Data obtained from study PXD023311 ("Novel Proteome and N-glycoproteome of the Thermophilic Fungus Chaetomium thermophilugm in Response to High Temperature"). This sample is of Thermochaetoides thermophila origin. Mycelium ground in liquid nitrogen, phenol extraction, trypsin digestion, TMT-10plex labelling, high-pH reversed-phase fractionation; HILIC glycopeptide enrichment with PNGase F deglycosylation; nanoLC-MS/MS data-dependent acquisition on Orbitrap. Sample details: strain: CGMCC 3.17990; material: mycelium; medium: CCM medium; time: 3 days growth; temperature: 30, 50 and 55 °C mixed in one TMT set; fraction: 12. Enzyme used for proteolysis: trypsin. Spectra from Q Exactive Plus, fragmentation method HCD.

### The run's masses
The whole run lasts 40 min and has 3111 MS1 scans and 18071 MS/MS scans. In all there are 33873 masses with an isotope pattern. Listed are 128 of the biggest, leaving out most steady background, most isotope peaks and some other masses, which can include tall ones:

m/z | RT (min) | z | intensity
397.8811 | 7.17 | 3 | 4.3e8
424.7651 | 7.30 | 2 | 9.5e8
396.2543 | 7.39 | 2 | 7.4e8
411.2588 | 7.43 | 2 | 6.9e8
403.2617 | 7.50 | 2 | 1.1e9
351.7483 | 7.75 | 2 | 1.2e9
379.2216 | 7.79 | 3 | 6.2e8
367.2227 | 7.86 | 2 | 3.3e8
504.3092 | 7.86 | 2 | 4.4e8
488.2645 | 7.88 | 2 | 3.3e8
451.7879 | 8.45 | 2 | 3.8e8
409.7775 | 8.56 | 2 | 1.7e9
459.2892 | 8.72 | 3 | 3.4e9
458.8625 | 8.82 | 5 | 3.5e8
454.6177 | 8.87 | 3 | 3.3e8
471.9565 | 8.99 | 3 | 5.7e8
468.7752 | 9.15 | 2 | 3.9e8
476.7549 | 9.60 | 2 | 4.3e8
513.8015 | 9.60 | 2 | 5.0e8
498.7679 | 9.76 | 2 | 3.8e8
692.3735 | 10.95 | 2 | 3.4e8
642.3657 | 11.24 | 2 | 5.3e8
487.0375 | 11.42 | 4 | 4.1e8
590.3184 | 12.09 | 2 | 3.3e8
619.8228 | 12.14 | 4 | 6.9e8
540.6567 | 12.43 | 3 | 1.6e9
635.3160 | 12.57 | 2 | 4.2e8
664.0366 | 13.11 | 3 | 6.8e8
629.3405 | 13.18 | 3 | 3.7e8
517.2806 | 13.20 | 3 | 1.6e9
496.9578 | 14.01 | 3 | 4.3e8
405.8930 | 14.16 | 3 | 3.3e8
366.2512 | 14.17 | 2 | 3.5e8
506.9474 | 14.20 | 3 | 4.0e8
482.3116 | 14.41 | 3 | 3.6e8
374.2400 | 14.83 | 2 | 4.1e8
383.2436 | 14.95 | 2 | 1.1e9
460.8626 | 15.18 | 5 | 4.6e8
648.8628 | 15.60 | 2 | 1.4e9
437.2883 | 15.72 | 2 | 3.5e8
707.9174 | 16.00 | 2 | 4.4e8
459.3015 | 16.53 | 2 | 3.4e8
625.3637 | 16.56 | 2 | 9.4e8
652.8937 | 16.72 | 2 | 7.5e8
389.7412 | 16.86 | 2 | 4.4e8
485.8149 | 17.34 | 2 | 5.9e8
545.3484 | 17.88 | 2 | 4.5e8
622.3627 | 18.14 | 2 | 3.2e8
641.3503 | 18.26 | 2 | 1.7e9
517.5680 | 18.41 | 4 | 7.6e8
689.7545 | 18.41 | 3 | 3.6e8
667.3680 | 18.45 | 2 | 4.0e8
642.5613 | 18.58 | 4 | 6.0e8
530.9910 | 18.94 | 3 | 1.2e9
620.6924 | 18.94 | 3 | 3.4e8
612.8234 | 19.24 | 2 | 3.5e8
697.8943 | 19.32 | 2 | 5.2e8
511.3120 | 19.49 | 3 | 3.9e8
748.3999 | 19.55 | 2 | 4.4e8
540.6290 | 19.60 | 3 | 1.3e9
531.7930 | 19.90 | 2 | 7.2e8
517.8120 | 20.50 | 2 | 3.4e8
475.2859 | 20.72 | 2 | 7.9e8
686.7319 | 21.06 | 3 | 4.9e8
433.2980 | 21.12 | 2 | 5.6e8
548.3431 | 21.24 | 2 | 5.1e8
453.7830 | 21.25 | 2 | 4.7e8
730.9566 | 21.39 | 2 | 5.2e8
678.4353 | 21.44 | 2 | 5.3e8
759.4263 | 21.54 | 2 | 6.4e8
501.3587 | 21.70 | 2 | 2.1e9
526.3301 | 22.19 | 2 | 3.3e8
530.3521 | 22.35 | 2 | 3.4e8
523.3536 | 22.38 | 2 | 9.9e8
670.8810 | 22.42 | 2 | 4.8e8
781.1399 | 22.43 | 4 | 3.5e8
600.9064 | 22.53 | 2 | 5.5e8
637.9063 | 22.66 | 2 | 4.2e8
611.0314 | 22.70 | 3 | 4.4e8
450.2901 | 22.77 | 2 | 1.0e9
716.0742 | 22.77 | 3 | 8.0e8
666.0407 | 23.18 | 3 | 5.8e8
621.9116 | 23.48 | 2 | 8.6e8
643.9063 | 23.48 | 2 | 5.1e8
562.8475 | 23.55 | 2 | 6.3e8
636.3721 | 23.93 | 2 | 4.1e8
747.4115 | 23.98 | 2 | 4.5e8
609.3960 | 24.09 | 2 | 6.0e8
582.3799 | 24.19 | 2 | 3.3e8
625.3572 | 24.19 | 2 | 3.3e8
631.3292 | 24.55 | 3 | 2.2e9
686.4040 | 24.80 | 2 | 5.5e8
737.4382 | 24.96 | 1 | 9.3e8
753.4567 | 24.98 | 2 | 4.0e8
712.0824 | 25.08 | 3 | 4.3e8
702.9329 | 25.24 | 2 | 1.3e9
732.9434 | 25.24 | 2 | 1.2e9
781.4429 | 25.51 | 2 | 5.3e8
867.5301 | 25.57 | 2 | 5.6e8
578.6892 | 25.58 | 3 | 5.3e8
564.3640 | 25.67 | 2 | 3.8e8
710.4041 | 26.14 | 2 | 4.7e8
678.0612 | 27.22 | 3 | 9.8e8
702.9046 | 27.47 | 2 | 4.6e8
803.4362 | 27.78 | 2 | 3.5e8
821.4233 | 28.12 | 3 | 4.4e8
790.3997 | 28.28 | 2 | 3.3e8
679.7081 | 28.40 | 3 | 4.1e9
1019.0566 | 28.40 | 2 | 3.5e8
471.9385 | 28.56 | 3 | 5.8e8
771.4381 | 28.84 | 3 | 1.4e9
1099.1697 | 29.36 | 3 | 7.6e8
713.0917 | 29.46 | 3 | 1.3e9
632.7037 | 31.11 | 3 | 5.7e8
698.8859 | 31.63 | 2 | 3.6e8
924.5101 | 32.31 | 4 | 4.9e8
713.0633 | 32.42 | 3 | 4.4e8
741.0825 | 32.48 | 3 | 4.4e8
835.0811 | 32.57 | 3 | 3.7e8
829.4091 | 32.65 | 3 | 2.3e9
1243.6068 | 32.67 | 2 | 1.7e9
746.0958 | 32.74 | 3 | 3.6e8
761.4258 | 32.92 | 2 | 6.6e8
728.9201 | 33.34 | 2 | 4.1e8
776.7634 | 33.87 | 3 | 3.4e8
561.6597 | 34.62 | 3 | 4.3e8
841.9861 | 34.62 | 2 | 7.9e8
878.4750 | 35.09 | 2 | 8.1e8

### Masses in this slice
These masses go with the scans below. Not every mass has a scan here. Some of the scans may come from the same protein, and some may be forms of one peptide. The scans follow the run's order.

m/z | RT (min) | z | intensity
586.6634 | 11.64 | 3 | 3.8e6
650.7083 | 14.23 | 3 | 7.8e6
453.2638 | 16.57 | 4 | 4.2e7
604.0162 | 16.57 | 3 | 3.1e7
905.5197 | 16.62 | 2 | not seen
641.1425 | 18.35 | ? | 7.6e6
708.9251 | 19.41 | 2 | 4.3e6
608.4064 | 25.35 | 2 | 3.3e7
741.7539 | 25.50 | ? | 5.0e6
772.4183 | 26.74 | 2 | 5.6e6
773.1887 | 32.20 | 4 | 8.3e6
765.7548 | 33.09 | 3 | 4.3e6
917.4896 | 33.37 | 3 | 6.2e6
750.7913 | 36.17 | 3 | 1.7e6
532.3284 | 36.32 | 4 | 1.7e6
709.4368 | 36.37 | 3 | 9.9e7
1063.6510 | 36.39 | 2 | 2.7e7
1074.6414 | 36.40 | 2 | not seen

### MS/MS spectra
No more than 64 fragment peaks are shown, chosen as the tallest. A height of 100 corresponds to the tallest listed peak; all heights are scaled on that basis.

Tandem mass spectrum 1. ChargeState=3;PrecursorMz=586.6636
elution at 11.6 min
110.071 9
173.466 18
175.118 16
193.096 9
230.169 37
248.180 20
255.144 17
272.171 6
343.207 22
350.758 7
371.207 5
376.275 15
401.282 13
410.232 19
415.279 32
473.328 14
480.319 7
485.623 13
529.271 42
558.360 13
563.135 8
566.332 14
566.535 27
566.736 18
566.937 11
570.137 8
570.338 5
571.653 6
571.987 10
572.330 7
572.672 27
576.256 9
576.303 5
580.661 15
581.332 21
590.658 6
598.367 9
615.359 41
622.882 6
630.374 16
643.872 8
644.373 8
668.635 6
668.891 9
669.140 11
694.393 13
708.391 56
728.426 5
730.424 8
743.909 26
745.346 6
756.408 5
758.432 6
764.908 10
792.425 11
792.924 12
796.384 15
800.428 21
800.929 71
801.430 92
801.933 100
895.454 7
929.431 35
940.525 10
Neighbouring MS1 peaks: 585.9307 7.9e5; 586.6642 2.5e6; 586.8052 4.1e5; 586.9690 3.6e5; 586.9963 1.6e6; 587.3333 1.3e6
Assigned peaks: 175.118 [y1 +R], 272.171 [y2 +P], 343.207 [y3 +A], 529.271 [y5 +GE], 745.346 [y7 +TD], 929.431 [y9 +PS], 350.758 [b2(2+) +[TMT6plex]-LK[TMT6plex]], 415.279 [b3(2+) +E], 615.359 [b7(2+)], 643.872 [b8(2+) +G], 708.391 [b9(2+) +E], 743.909 [b10(2+) +A], 255.144 [y2-NH3], 580.661 [precursor-H2O(3+)], 230.169 [intact tag], 644.373 [b8(2+)+i]
Shortlist:
1. [TMT6plex]-LK[TMT6plex]EPSTDGEAPR, 0.99
Protein: Transcriptional regulatory protein RXT2 N-terminal domain-containing protein (CTHT_0040860, G0SA35, Chaetomium thermophilum)

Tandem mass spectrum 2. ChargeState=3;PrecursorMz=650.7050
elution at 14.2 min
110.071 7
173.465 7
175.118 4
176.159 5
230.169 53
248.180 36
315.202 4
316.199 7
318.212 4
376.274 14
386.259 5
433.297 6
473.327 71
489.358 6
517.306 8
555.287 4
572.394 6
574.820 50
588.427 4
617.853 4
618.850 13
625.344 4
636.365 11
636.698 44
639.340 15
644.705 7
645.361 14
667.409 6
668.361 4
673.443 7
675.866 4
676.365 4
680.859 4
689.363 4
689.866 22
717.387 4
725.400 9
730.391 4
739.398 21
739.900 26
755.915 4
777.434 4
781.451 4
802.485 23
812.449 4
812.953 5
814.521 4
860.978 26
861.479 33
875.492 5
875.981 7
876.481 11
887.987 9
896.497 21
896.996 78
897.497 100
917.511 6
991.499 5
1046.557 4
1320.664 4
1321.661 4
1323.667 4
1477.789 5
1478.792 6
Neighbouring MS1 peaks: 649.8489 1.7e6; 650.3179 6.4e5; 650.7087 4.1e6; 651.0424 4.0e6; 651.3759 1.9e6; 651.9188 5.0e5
Assigned peaks: 376.274 [y1 +K[TMT6plex]], 473.327 [y2 +P], 572.394 [y3 +V], 673.443 [y4 +T], 802.485 [y5 +E], 917.511 [y6 +D], 1046.557 [y7 +E], 812.449 [y10(2+) +GYK[TMT6plex]], 517.306 [b5(2+)], 574.820 [b6(2+) +D], 639.340 [b7(2+) +E], 689.866 [b8(2+) +T], 1477.789 [b9 +V], 739.398 [b9(2+)], 680.859 [b8-H2O(2+)], 730.391 [b9-H2O(2+)], 644.705 [precursor-H2O(3+)], 230.169 [intact tag], 739.900 [b9(2+)+i], 812.953 [y10(2+)+i], 1478.792 [b9+i]
Shortlist:
1. [TMT6plex]-PGYK[TMT6plex]EDETVPK[TMT6plex], 0.99
Protein: Glucose-6-phosphate 1-dehydrogenase (CTHT_0057650, G0SCL4, Chaetomium thermophilum)

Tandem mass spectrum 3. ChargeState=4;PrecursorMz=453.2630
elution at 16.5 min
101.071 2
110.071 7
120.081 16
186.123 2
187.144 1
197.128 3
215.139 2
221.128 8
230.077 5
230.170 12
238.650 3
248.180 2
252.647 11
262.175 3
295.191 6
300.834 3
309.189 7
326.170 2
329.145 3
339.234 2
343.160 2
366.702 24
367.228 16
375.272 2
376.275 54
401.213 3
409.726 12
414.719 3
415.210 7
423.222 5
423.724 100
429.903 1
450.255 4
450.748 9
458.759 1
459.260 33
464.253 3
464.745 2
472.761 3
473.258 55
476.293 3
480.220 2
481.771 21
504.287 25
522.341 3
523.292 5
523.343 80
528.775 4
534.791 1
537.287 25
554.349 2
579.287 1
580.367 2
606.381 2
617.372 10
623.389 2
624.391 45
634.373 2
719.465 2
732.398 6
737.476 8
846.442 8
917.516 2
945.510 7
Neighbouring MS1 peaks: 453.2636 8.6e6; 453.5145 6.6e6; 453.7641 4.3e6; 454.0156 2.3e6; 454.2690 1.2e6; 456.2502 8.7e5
Assigned peaks: 376.275 [y1 +K[TMT6plex]], 523.343 [y2 +F], 262.175 [y2(2+)], 624.391 [y3 +T], 737.476 [y4 +I], 367.228 [b1 +[TMT6plex]-H], 504.287 [b2 +H], 252.647 [b2(2+)], 617.372 [b3 +I], 309.189 [b3(2+)], 732.398 [b4 +D], 366.702 [b4(2+)], 846.442 [b5 +N], 423.724 [b5(2+)], 945.510 [b6 +V], 473.258 [b6(2+)], 537.287 [b7(2+) +Q], 429.903 [b9(3+) +IT], 606.381 [y3-H2O], 719.465 [y4-H2O], 414.719 [b5-H2O(2+)], 415.210 [b5-NH3(2+)], 464.253 [b6-H2O(2+)], 464.745 [b6-NH3(2+)], 528.775 [b7-NH3(2+)], 339.234 [a1], 476.293 [a2], 917.516 [a6], 187.144 [int(IT-CO)], 197.128 [int(IT-H2O)], 215.139 [int(IT)], 230.077 [int(DN)], 329.145 [int(DNV)], 343.160 [int(IDN)], 480.220 [int(HIDN)], 101.071 [imm Q], 110.071 [imm H], 120.081 [imm F], 230.170 [intact tag]
Shortlist:
1. [TMT6plex]-HHIDNVQITFK[TMT6plex], 0.99
Protein: Glucose-6-phosphate 1-dehydrogenase (CTHT_0057650, G0SCL4, Chaetomium thermophilum)

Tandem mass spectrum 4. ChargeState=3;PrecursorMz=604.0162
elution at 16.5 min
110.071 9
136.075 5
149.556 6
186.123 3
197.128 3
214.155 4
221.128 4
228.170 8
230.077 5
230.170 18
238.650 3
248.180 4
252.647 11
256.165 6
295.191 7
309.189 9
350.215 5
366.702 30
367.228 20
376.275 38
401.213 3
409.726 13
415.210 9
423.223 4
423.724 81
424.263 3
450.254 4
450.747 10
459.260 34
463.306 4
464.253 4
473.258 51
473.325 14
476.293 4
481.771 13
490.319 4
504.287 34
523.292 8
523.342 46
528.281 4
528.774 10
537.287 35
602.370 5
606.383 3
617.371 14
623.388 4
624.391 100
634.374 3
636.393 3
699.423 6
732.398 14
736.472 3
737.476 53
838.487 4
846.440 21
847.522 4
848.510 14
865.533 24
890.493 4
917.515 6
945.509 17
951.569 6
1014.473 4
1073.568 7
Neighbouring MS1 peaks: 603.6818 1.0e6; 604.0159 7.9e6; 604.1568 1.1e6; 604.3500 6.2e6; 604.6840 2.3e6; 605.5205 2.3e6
Same neutral mass as scan 3, in a different charge state and at about the same time. Shared peaks include that scan's b5(2+), b6, b6(2+), b7(2+), y1, y2, y3 and y4.
Assigned peaks: 376.275 [y1 +K[TMT6plex]], 523.342 [y2 +F], 624.391 [y3 +T], 737.476 [y4 +I], 865.533 [y5 +Q], 367.228 [b1 +[TMT6plex]-H], 504.287 [b2 +H], 252.647 [b2(2+)], 617.371 [b3 +I], 309.189 [b3(2+)], 732.398 [b4 +D], 366.702 [b4(2+)], 846.440 [b5 +N], 423.724 [b5(2+)], 945.509 [b6 +V], 473.258 [b6(2+)], 1073.568 [b7 +Q], 537.287 [b7(2+)], 606.383 [y3-H2O], 847.522 [y5-H2O], 848.510 [y5-NH3], 424.263 [y5-H2O(2+)], 415.210 [b5-NH3(2+)], 464.253 [b6-H2O(2+)], 528.281 [b7-H2O(2+)], 528.774 [b7-NH3(2+)], 476.293 [a2], 917.515 [a6], 230.077 [int(DN)], 110.071 [imm H], 230.170 [intact tag]
Shortlist:
1. [TMT6plex]-HHIDNVQITFK[TMT6plex], 0.99
Protein: Glucose-6-phosphate 1-dehydrogenase (CTHT_0057650, G0SCL4, Chaetomium thermophilum)

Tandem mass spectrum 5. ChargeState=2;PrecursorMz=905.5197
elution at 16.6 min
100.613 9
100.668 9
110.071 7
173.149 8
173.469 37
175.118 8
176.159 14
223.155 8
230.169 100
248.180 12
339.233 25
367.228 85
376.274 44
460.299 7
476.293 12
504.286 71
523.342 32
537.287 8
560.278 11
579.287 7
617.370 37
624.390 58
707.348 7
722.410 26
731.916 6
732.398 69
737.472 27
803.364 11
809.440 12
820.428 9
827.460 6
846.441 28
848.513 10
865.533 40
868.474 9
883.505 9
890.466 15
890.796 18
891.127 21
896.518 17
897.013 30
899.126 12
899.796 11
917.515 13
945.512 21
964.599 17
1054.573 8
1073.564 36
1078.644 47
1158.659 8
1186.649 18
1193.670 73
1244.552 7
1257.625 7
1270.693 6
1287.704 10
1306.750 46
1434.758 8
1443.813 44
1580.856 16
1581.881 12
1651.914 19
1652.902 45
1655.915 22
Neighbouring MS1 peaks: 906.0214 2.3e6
Same neutral mass as scan 4, in a different charge state and at about the same time. Recurring here: scan 4's b6, b7, b7(2+), y1, y2, y3, y4 and y5.
Assigned peaks: 376.274 [y1 +K[TMT6plex]], 523.342 [y2 +F], 624.390 [y3 +T], 737.472 [y4 +I], 865.533 [y5 +Q], 964.599 [y6 +V], 1078.644 [y7 +N], 1193.670 [y8 +D], 1306.750 [y9 +I], 1443.813 [y10 +H], 722.410 [y10(2+)], 367.228 [b1 +[TMT6plex]-H], 504.286 [b2 +H], 617.370 [b3 +I], 732.398 [b4 +D], 846.441 [b5 +N], 945.512 [b6 +V], 1073.564 [b7 +Q], 537.287 [b7(2+)], 1186.649 [b8 +I], 1287.704 [b9 +T], 1434.758 [b10 +F], 848.513 [y5-NH3], 339.233 [a1], 476.293 [a2], 917.515 [a6], 1158.659 [a8], 896.518 [precursor-H2O(2+)], 897.013 [precursor-NH3(2+)], 110.071 [imm H], 230.169 [intact tag]
Shortlist:
1. [TMT6plex]-HHIDNVQITFK[TMT6plex], 0.99
Protein: Glucose-6-phosphate 1-dehydrogenase (CTHT_0057650, G0SCL4, Chaetomium thermophilum)

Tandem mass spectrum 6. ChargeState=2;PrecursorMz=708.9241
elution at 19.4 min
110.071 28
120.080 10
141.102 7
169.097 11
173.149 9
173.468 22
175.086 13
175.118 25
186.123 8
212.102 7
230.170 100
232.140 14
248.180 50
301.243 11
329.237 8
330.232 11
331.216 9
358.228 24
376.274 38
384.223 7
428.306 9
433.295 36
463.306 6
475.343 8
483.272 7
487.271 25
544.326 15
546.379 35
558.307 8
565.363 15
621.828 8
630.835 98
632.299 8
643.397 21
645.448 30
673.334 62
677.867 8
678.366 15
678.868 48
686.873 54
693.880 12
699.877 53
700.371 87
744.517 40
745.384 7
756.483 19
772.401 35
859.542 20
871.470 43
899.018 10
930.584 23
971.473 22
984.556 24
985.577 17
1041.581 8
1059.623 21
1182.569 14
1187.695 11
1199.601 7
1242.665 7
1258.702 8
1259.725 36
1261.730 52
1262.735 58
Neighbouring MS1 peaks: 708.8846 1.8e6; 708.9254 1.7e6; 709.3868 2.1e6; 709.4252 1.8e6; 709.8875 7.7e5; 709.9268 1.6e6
Assigned peaks: 376.274 [y1 +K[TMT6plex]], 433.295 [y2 +G], 546.379 [y3 +L], 645.448 [y4 +V], 744.517 [y5 +V], 859.542 [y6 +D], 930.584 [y7 +A], 1059.623 [y8 +E], 358.228 [b1 +[TMT6plex]-Q], 487.271 [b2 +E], 558.307 [b3 +A], 673.334 [b4 +D], 772.401 [b5 +V], 871.470 [b6 +V], 984.556 [b7 +L], 1041.581 [b8 +G], 330.232 [a1], 230.170 [intact tag]
Shortlist:
1. [TMT6plex]-QEADVVLGK[TMT6plex], 0.99
Protein: Uncharacterized protein (CTHT_0008770, G0S052, Chaetomium thermophilum)

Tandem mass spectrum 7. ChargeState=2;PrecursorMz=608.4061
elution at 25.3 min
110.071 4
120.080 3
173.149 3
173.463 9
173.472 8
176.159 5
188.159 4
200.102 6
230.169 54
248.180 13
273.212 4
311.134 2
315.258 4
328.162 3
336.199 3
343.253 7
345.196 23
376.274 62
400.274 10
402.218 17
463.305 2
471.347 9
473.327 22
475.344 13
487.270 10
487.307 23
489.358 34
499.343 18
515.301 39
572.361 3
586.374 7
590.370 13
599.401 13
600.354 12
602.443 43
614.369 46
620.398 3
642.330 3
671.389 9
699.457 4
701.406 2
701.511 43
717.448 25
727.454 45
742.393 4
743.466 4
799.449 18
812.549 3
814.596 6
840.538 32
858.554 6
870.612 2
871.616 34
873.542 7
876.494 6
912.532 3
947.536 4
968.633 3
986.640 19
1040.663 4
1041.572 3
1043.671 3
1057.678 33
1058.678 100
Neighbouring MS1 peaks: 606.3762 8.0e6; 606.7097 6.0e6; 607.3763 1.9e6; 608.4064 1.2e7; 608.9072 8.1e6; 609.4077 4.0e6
Assigned peaks: 376.274 [y1 +K[TMT6plex]], 489.358 [y2 +L], 602.443 [y3 +L], 701.511 [y4 +V], 814.596 [y5 +I], 871.616 [y6 +G], 345.196 [b1 +[TMT6plex]-D], 402.218 [b2 +G], 515.301 [b3 +I], 614.369 [b4 +V], 727.454 [b5 +L], 840.538 [b6 +L], 471.347 [y2-H2O], 487.307 [a3], 586.374 [a4], 699.457 [a5], 599.401 [precursor-H2O(2+)], 230.169 [intact tag]
Shortlist:
1. [TMT6plex]-DGIVLLK[TMT6plex], 0.99
Protein: Beta-glucosidase cel3A (CTHT_0064940, G0SG40, Chaetomium thermophilum)

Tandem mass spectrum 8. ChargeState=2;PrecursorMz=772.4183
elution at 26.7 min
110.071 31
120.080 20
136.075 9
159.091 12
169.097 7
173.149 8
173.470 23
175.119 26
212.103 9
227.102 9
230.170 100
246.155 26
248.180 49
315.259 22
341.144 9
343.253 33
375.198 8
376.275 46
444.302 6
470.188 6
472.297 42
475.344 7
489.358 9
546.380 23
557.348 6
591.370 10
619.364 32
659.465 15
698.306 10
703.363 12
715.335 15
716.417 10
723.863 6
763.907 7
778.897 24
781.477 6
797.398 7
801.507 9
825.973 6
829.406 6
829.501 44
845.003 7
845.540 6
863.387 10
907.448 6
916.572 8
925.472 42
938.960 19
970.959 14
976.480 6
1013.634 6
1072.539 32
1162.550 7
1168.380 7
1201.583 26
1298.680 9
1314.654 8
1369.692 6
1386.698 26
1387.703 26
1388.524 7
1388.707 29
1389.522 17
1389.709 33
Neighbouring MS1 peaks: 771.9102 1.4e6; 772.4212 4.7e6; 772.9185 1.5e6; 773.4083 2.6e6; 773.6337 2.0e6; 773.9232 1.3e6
Assigned peaks: 175.119 [y1 +R], 246.155 [y2 +A], 375.198 [y3 +E], 715.335 [y6 +PNE], 925.472 [y8 +PL], 1072.539 [y9 +F], 1201.583 [y10 +E], 343.253 [b1 +[TMT6plex]-I], 472.297 [b2 +E], 619.364 [b3 +F], 716.417 [b4 +P], 829.501 [b5 +L], 1298.680 [b9], 698.306 [y6-NH3], 315.259 [a1], 444.302 [a2], 591.370 [a3], 801.507 [a5], 763.907 [precursor-NH3(2+)], 341.144 [int(PNE)], 470.188 [int(PNEE)], 120.080 [imm F], 230.170 [intact tag]
Shortlist:
1. [TMT6plex]-IEFPLPNEEAR, 0.99
Protein: 26S proteasome regulatory subunit 6A (CTHT_0034780, G0S6F9, Chaetomium thermophilum)

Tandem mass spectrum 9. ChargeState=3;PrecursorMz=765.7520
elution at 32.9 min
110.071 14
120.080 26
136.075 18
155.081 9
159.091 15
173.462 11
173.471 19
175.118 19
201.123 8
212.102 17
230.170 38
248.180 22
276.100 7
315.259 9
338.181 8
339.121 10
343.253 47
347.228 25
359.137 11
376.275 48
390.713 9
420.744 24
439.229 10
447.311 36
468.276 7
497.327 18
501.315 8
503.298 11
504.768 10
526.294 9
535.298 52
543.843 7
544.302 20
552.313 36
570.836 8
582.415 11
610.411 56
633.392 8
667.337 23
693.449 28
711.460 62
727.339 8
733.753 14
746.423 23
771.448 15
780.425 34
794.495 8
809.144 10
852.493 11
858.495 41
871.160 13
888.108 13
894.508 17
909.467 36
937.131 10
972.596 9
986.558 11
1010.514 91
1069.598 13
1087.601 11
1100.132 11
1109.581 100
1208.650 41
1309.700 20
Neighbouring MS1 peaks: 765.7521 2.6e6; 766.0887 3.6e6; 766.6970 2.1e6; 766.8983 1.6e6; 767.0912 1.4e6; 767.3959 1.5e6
Assigned peaks: 175.118 [y1 +R], 338.181 [y2 +Y], 439.229 [y3 +T], 552.313 [y4 +L], 667.337 [y5 +D], 780.425 [y6 +L], 390.713 [y6(2+)], 909.467 [y7 +E], 1010.514 [y8 +T], 1109.581 [y9 +V], 1208.650 [y10 +V], 1309.700 [y11 +T], 343.253 [b1 +[TMT6plex]-L], 497.327 [b3 +PG], 610.411 [b4 +L], 711.460 [b5 +T], 858.495 [b6 +M[Oxidation]], 986.558 [b7 +Q], 1087.601 [b8 +T], 693.449 [b5-H2O], 794.495 [b6-CH4SO], 1069.598 [b8-H2O], 315.259 [a1], 582.415 [a4], 155.081 [int(PG)], 201.123 [int(TV)], 276.100 [int(M[Oxidation]Q)], 136.075 [imm Y], 230.170 [intact tag]
Shortlist:
1. [TMT6plex]-LPGLTM[Oxidation]QTVVTELDLTYR, 0.99
Protein: Glucose-6-phosphate 1-dehydrogenase (CTHT_0057650, G0SCL4, Chaetomium thermophilum)

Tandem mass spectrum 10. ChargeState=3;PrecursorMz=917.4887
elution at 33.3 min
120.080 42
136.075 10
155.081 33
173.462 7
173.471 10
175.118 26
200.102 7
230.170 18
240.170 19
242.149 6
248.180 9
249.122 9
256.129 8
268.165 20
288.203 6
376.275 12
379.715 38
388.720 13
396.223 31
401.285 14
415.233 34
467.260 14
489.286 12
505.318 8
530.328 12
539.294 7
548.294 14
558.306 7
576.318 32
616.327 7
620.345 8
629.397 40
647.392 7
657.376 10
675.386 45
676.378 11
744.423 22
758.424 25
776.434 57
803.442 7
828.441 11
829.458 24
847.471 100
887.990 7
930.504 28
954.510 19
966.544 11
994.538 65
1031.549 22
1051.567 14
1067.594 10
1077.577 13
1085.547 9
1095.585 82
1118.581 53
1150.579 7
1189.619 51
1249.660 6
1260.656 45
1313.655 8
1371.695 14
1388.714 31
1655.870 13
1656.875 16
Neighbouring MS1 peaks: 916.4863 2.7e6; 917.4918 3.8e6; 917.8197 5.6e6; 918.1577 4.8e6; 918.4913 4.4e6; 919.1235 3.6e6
Assigned peaks: 175.118 [y1 +R], 288.203 [y2 +I], 401.285 [y3 +L], 530.328 [y4 +E], 629.397 [y5 +V], 744.423 [y6 +D], 930.504 [y7 +W], 1031.549 [y8 +T], 1118.581 [y9 +S], 1189.619 [y10 +A], 1260.656 [y11 +A], 1388.714 [y12 +Q], 1655.870 [y15 +PGI], 828.441 [y15(2+)], 489.286 [b3 +[TMT6plex]-SAT], 576.318 [b4 +S], 675.386 [b5 +V], 776.434 [b6 +T], 847.471 [b7 +A], 994.538 [b8 +F], 1095.585 [b9 +T], 1249.660 [b11 +PG], 1371.695 [y12-NH3], 558.306 [b4-H2O], 657.376 [b5-H2O], 758.424 [b6-H2O], 829.458 [b7-H2O], 1077.577 [b9-H2O], 647.392 [a5], 966.544 [a8], 1067.594 [a9], 155.081 [int(PG)], 200.102 [int(QA)], 242.149 [int(IQ)], 249.122 [int(FT)], 256.129 [int(TPG)], 268.165 [int(PGI)], 396.223 [int(PGIQ)], 467.260 [int(PGIQA)], 120.080 [imm F], 230.170 [intact tag], 1656.875 [y15+i]
Shortlist:
1. [TMT6plex]-SATSVTAFTPGIQAASTWDVELIR, 0.99
Protein: Beta-glucosidase cel3A (CTHT_0064940, G0SG40, Chaetomium thermophilum)

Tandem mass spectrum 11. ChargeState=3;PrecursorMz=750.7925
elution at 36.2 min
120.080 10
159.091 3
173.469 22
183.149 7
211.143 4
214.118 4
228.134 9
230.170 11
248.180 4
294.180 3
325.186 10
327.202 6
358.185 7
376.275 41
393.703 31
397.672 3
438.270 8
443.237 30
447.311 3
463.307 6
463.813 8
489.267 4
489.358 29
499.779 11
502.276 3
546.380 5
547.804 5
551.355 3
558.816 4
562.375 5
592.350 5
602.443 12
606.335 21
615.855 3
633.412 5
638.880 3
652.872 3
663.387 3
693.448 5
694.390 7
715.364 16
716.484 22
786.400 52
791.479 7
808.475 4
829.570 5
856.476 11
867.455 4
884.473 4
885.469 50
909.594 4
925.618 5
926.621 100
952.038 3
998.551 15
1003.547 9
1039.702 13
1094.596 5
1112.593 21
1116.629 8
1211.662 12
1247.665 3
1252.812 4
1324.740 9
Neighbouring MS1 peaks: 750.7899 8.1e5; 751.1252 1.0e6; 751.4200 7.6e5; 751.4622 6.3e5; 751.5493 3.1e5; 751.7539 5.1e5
Assigned peaks: 376.275 [y1 +K[TMT6plex]], 489.358 [y2 +I], 602.443 [y3 +L], 716.484 [y4 +N], 829.570 [y5 +L], 926.621 [y6 +P], 463.813 [y6(2+)], 1039.702 [y7 +L], 1252.812 [y9 +NV], 489.267 [b3 +[TMT6plex]-AMG], 715.364 [b5 +PE], 786.400 [b6 +A], 885.469 [b7 +V], 998.551 [b8 +L], 1112.593 [b9 +N], 1211.662 [b10 +V], 1324.740 [b11 +L], 909.594 [y6-NH3], 867.455 [b7-H2O], 183.149 [int(LP-CO)], 211.143 [int(LP)], 214.118 [int(NV)], 228.134 [int(LN)], 325.186 [int(PLN)], 327.202 [int(VLN)], 438.270 [int(LPLN)], 551.355 [int(PLNLI)], 230.170 [intact tag]
Shortlist:
1. [TMT6plex]-AMGPEAVLNVLPLNLIK[TMT6plex], 0.99
Protein: Uncharacterized protein (CTHT_0008770, G0S052, Chaetomium thermophilum)

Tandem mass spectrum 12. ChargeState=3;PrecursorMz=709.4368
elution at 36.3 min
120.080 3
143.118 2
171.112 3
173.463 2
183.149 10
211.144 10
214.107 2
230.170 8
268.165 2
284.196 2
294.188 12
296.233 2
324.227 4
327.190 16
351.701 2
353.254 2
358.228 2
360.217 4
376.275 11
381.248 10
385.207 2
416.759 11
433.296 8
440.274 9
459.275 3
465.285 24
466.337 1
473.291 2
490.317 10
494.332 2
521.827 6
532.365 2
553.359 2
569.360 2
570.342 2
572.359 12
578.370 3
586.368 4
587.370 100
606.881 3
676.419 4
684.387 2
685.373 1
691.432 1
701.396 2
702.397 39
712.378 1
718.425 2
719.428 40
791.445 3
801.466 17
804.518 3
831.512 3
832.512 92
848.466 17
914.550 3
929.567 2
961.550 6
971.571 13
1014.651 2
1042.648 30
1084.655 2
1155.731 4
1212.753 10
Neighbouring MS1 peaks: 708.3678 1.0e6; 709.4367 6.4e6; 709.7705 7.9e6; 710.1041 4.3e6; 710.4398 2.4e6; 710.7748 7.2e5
Assigned peaks: 376.275 [y1 +K[TMT6plex]], 490.317 [y2 +N], 587.370 [y3 +P], 294.188 [y3(2+)], 702.397 [y4 +D], 351.701 [y4(2+)], 801.466 [y5 +V], 914.550 [y6 +L], 971.571 [y7 +G], 1084.655 [y8 +I], 358.228 [b1 +[TMT6plex]-Q], 459.275 [b2 +T], 572.359 [b3 +I], 719.428 [b4 +F], 832.512 [b5 +L], 929.567 [b6 +P], 1042.648 [b7 +L], 1155.731 [b8 +I], 1212.753 [b9 +G], 473.291 [y2-NH3], 569.360 [y3-H2O], 570.342 [y3-NH3], 684.387 [y4-H2O], 685.373 [y4-NH3], 691.432 [a4], 804.518 [a5], 1014.651 [a7], 143.118 [int(IG-CO)], 171.112 [int(IG)], 183.149 [int(LP-CO)], 211.144 [int(LP)], 284.196 [int(LIG)], 324.227 [int(LPL)], 381.248 [int(PLIG)], 385.207 [int(GLVD)], 494.332 [int(PLIGL)], 120.080 [imm F], 230.170 [intact tag]
Shortlist:
1. [TMT6plex]-QTIFLPLIGLVDPNK[TMT6plex], 0.99
Protein: 26S proteasome regulatory subunit 6A (CTHT_0034780, G0S6F9, Chaetomium thermophilum)

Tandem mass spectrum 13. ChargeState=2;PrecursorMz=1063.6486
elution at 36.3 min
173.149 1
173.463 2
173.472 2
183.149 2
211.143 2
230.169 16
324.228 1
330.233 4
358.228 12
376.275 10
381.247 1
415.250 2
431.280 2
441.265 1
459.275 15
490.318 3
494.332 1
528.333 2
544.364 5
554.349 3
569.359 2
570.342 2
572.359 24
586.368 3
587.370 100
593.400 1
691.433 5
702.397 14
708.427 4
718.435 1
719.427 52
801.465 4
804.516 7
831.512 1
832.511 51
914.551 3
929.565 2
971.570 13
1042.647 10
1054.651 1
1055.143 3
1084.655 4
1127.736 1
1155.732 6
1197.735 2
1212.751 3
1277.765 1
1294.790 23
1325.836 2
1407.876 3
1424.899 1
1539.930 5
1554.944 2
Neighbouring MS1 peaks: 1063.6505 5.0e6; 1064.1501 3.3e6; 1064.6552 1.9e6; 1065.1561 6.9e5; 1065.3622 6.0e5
The same neutral mass as scan 12, at another charge and at about the same time. The peaks in common include that scan's y1, y2, y3, y4, y5, y6, y7 and y8.
Assigned peaks: 376.275 [y1 +K[TMT6plex]], 490.318 [y2 +N], 587.370 [y3 +P], 702.397 [y4 +D], 801.465 [y5 +V], 914.551 [y6 +L], 971.570 [y7 +G], 1084.655 [y8 +I], 1197.735 [y9 +L], 1294.790 [y10 +P], 1407.876 [y11 +L], 1554.944 [y12 +F], 358.228 [b1 +[TMT6plex]-Q], 459.275 [b2 +T], 572.359 [b3 +I], 719.427 [b4 +F], 832.511 [b5 +L], 929.565 [b6 +P], 1042.647 [b7 +L], 1155.732 [b8 +I], 1212.751 [b9 +G], 1325.836 [b10 +L], 1424.899 [b11 +V], 1539.930 [b12 +D], 569.359 [y3-H2O], 570.342 [y3-NH3], 1277.765 [y10-NH3], 441.265 [b2-H2O], 554.349 [b3-H2O], 330.233 [a1], 431.280 [a2], 544.364 [a3], 691.433 [a4], 804.516 [a5], 1127.736 [a8], 1054.651 [precursor-H2O(2+)], 1055.143 [precursor-NH3(2+)], 183.149 [int(LP-CO)], 211.143 [int(LP)], 324.228 [int(LPL)], 381.247 [int(PLIG)], 494.332 [int(PLIGL)], 593.400 [int(PLIGLV)], 230.169 [intact tag]
Shortlist:
1. [TMT6plex]-QTIFLPLIGLVDPNK[TMT6plex], 0.99
Protein: 26S proteasome regulatory subunit 6A (CTHT_0034780, G0S6F9, Chaetomium thermophilum)

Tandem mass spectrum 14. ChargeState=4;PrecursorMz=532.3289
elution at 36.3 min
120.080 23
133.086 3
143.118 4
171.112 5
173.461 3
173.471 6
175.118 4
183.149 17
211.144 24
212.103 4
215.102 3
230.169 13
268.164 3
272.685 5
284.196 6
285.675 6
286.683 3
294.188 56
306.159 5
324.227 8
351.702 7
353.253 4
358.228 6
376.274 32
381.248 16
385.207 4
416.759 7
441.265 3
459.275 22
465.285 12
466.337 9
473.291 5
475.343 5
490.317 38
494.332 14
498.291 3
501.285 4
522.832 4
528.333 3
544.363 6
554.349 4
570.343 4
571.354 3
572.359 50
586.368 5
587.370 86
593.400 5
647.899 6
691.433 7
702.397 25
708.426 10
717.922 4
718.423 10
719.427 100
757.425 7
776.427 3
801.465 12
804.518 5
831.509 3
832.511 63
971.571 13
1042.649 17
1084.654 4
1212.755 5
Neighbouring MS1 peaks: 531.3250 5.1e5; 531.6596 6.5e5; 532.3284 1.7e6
The same neutral mass as scan 12, in a different charge state and at about the same time. Shared peaks include scan 12's y2, y3, y3(2+), y4, y4(2+), y5, y7 and y8.
Assigned peaks: 376.274 [y1 +K[TMT6plex]], 490.317 [y2 +N], 587.370 [y3 +P], 294.188 [y3(2+)], 702.397 [y4 +D], 351.702 [y4(2+)], 801.465 [y5 +V], 971.571 [y7 +GL], 1084.654 [y8 +I], 647.899 [y10(2+) +PL], 358.228 [b1 +[TMT6plex]-Q], 459.275 [b2 +T], 572.359 [b3 +I], 719.427 [b4 +F], 832.511 [b5 +L], 1042.649 [b7 +PL], 1212.755 [b9 +IG], 473.291 [y2-NH3], 570.343 [y3-NH3], 285.675 [y3-NH3(2+)], 441.265 [b2-H2O], 554.349 [b3-H2O], 544.363 [a3], 691.433 [a4], 804.518 [a5], 143.118 [int(IG-CO)], 171.112 [int(IG)], 183.149 [int(LP-CO)], 211.144 [int(LP)], 212.103 [int(PN)], 215.102 [int(VD)], 284.196 [int(LIG)], 324.227 [int(LPL)], 381.248 [int(PLIG)], 385.207 [int(GLVD)], 494.332 [int(PLIGL)], 593.400 [int(PLIGLV)], 120.080 [imm F], 230.169 [intact tag]
Shortlist:
1. [TMT6plex]-QTIFLPLIGLVDPNK[TMT6plex], 0.99
Protein: 26S proteasome regulatory subunit 6A (CTHT_0034780, G0S6F9, Chaetomium thermophilum)

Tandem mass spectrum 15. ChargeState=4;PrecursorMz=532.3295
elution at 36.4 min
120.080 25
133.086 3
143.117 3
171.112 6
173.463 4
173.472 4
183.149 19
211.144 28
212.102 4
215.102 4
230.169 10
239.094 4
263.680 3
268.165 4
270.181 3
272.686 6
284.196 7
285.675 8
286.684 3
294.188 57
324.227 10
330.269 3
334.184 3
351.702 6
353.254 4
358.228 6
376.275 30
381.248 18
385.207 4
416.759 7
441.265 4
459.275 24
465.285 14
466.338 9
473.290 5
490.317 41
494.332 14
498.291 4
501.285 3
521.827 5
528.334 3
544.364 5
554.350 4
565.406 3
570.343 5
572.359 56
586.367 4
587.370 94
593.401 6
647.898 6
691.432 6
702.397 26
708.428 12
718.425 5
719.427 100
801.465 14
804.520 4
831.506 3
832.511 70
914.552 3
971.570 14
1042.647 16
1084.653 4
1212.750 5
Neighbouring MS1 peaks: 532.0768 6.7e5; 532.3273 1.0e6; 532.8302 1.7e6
Same neutral mass as scan 12, at another charge and at about the same time. Shared peaks include scan 12's y3, y3(2+), y4, y4(2+), y5, y6, y7 and y8.
Assigned peaks: 376.275 [y1 +K[TMT6plex]], 490.317 [y2 +N], 587.370 [y3 +P], 294.188 [y3(2+)], 702.397 [y4 +D], 351.702 [y4(2+)], 801.465 [y5 +V], 914.552 [y6 +L], 971.570 [y7 +G], 1084.653 [y8 +I], 647.898 [y10(2+) +PL], 358.228 [b1 +[TMT6plex]-Q], 459.275 [b2 +T], 572.359 [b3 +I], 719.427 [b4 +F], 832.511 [b5 +L], 1042.647 [b7 +PL], 1212.750 [b9 +IG], 473.290 [y2-NH3], 570.343 [y3-NH3], 285.675 [y3-NH3(2+)], 441.265 [b2-H2O], 554.350 [b3-H2O], 544.364 [a3], 691.432 [a4], 804.520 [a5], 143.117 [int(IG-CO)], 171.112 [int(IG)], 183.149 [int(LP-CO)], 211.144 [int(LP)], 212.102 [int(PN)], 215.102 [int(VD)], 270.181 [int(GLV)], 284.196 [int(LIG)], 324.227 [int(LPL)], 381.248 [int(PLIG)], 385.207 [int(GLVD)], 494.332 [int(PLIGL)], 593.401 [int(PLIGLV)], 120.080 [imm F], 230.169 [intact tag]
Shortlist:
1. [TMT6plex]-QTIFLPLIGLVDPNK[TMT6plex], 0.99
Protein: 26S proteasome regulatory subunit 6A (CTHT_0034780, G0S6F9, Chaetomium thermophilum)

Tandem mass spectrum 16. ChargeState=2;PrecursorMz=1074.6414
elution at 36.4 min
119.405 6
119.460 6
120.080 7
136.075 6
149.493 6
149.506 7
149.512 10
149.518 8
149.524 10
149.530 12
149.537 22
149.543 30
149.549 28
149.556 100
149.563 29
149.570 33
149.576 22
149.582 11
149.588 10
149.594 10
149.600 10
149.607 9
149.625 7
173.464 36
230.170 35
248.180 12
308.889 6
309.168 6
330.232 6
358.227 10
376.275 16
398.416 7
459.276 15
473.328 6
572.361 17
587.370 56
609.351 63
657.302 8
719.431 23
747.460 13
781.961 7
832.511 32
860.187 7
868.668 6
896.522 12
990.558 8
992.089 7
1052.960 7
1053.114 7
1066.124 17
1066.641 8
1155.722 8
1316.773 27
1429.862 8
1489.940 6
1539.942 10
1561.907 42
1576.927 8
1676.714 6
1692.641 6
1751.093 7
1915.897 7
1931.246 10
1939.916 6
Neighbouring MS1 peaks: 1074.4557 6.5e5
Relative to scan 15, the neutral mass is about 21.98 Da heavier. Shared peaks include scan 15's b1, b2, b3, b4, b5, y1 and y3.
Assigned peaks: 376.275 [y1 +K[TMT6plex]], 587.370 [y3 +PN], 1316.773 [y10], 1429.862 [y11 +L], 1576.927 [y12 +F], 358.227 [b1 +[TMT6plex]-Q], 459.276 [b2 +T], 572.361 [b3 +I], 719.431 [b4 +F], 832.511 [b5 +L], 1155.722 [b8 +PLI], 1561.907 [b12], 330.232 [a1], 1066.124 [precursor-NH3(2+)], 120.080 [imm F], 230.170 [intact tag]
Shortlist:
1. [TMT6plex]-QTIFLPLIGLVDPNK[TMT6plex] and a sodium ion in place of a proton (+21.982 Da), position not fixed by the fragments, 0.90
Protein: 26S proteasome regulatory subunit 6A (CTHT_0034780, G0S6F9, Chaetomium thermophilum)

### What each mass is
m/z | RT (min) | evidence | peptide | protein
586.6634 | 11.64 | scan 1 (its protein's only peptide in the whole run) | [TMT6plex]-LK[TMT6plex]EPSTDGEAPR | Transcriptional regulatory protein RXT2 N-terminal domain-containing protein (G0SA35) (rests on one peptide)
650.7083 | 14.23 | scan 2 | [TMT6plex]-PGYK[TMT6plex]EDETVPK[TMT6plex] | Glucose-6-phosphate 1-dehydrogenase (G0SCL4)
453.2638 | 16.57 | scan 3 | [TMT6plex]-HHIDNVQITFK[TMT6plex] | Glucose-6-phosphate 1-dehydrogenase (G0SCL4)
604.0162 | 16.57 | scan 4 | [TMT6plex]-HHIDNVQITFK[TMT6plex] | Glucose-6-phosphate 1-dehydrogenase (G0SCL4)
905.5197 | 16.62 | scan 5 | [TMT6plex]-HHIDNVQITFK[TMT6plex] | Glucose-6-phosphate 1-dehydrogenase (G0SCL4)
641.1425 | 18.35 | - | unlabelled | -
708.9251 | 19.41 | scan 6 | [TMT6plex]-QEADVVLGK[TMT6plex] | Uncharacterized protein (G0S052)
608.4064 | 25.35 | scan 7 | [TMT6plex]-DGIVLLK[TMT6plex] | Beta-glucosidase cel3A (G0SG40)
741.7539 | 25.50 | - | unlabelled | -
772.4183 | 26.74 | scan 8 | [TMT6plex]-IEFPLPNEEAR | 26S proteasome regulatory subunit 6A (G0S6F9)
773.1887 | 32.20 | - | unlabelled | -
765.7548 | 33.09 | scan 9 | [TMT6plex]-LPGLTM[Oxidation]QTVVTELDLTYR | Glucose-6-phosphate 1-dehydrogenase (G0SCL4)
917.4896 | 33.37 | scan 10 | [TMT6plex]-SATSVTAFTPGIQAASTWDVELIR | Beta-glucosidase cel3A (G0SG40)
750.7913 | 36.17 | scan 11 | [TMT6plex]-AMGPEAVLNVLPLNLIK[TMT6plex] | Uncharacterized protein (G0S052)
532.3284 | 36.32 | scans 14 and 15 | [TMT6plex]-QTIFLPLIGLVDPNK[TMT6plex] | 26S proteasome regulatory subunit 6A (G0S6F9)
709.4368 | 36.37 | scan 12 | [TMT6plex]-QTIFLPLIGLVDPNK[TMT6plex] | 26S proteasome regulatory subunit 6A (G0S6F9)
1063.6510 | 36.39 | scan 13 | [TMT6plex]-QTIFLPLIGLVDPNK[TMT6plex] | 26S proteasome regulatory subunit 6A (G0S6F9)
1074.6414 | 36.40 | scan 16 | [TMT6plex]-QTIFLPLIGLVDPNK[TMT6plex] with a sodium ion in place of a proton (+21.982 Da); the site is not settled | 26S proteasome regulatory subunit 6A (G0S6F9)

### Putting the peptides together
- Scans 2, 3, 4, 5 and 9: 3 peptides of Glucose-6-phosphate 1-dehydrogenase (CTHT_0057650, G0SCL4, Chaetomium thermophilum). These scans cover residues 215-225, 304-314 and 391-408 of its 576 residues.
- Scans 6 and 11: 2 peptides of Uncharacterized protein (CTHT_0008770, G0S052, Chaetomium thermophilum). These scans cover residues 435-443 and 447-463 of its 1235 residues.
- Scans 7 and 10: 2 peptides of Beta-glucosidase cel3A (CTHT_0064940, G0SG40, Chaetomium thermophilum). These scans cover residues 95-118 and 355-361 of its 734 residues.
- Scans 8, 12, 13, 14, 15 and 16: 2 peptides of 26S proteasome regulatory subunit 6A (CTHT_0034780, G0S6F9, Chaetomium thermophilum). These scans cover residues 147-161 and 369-379 of its 456 residues.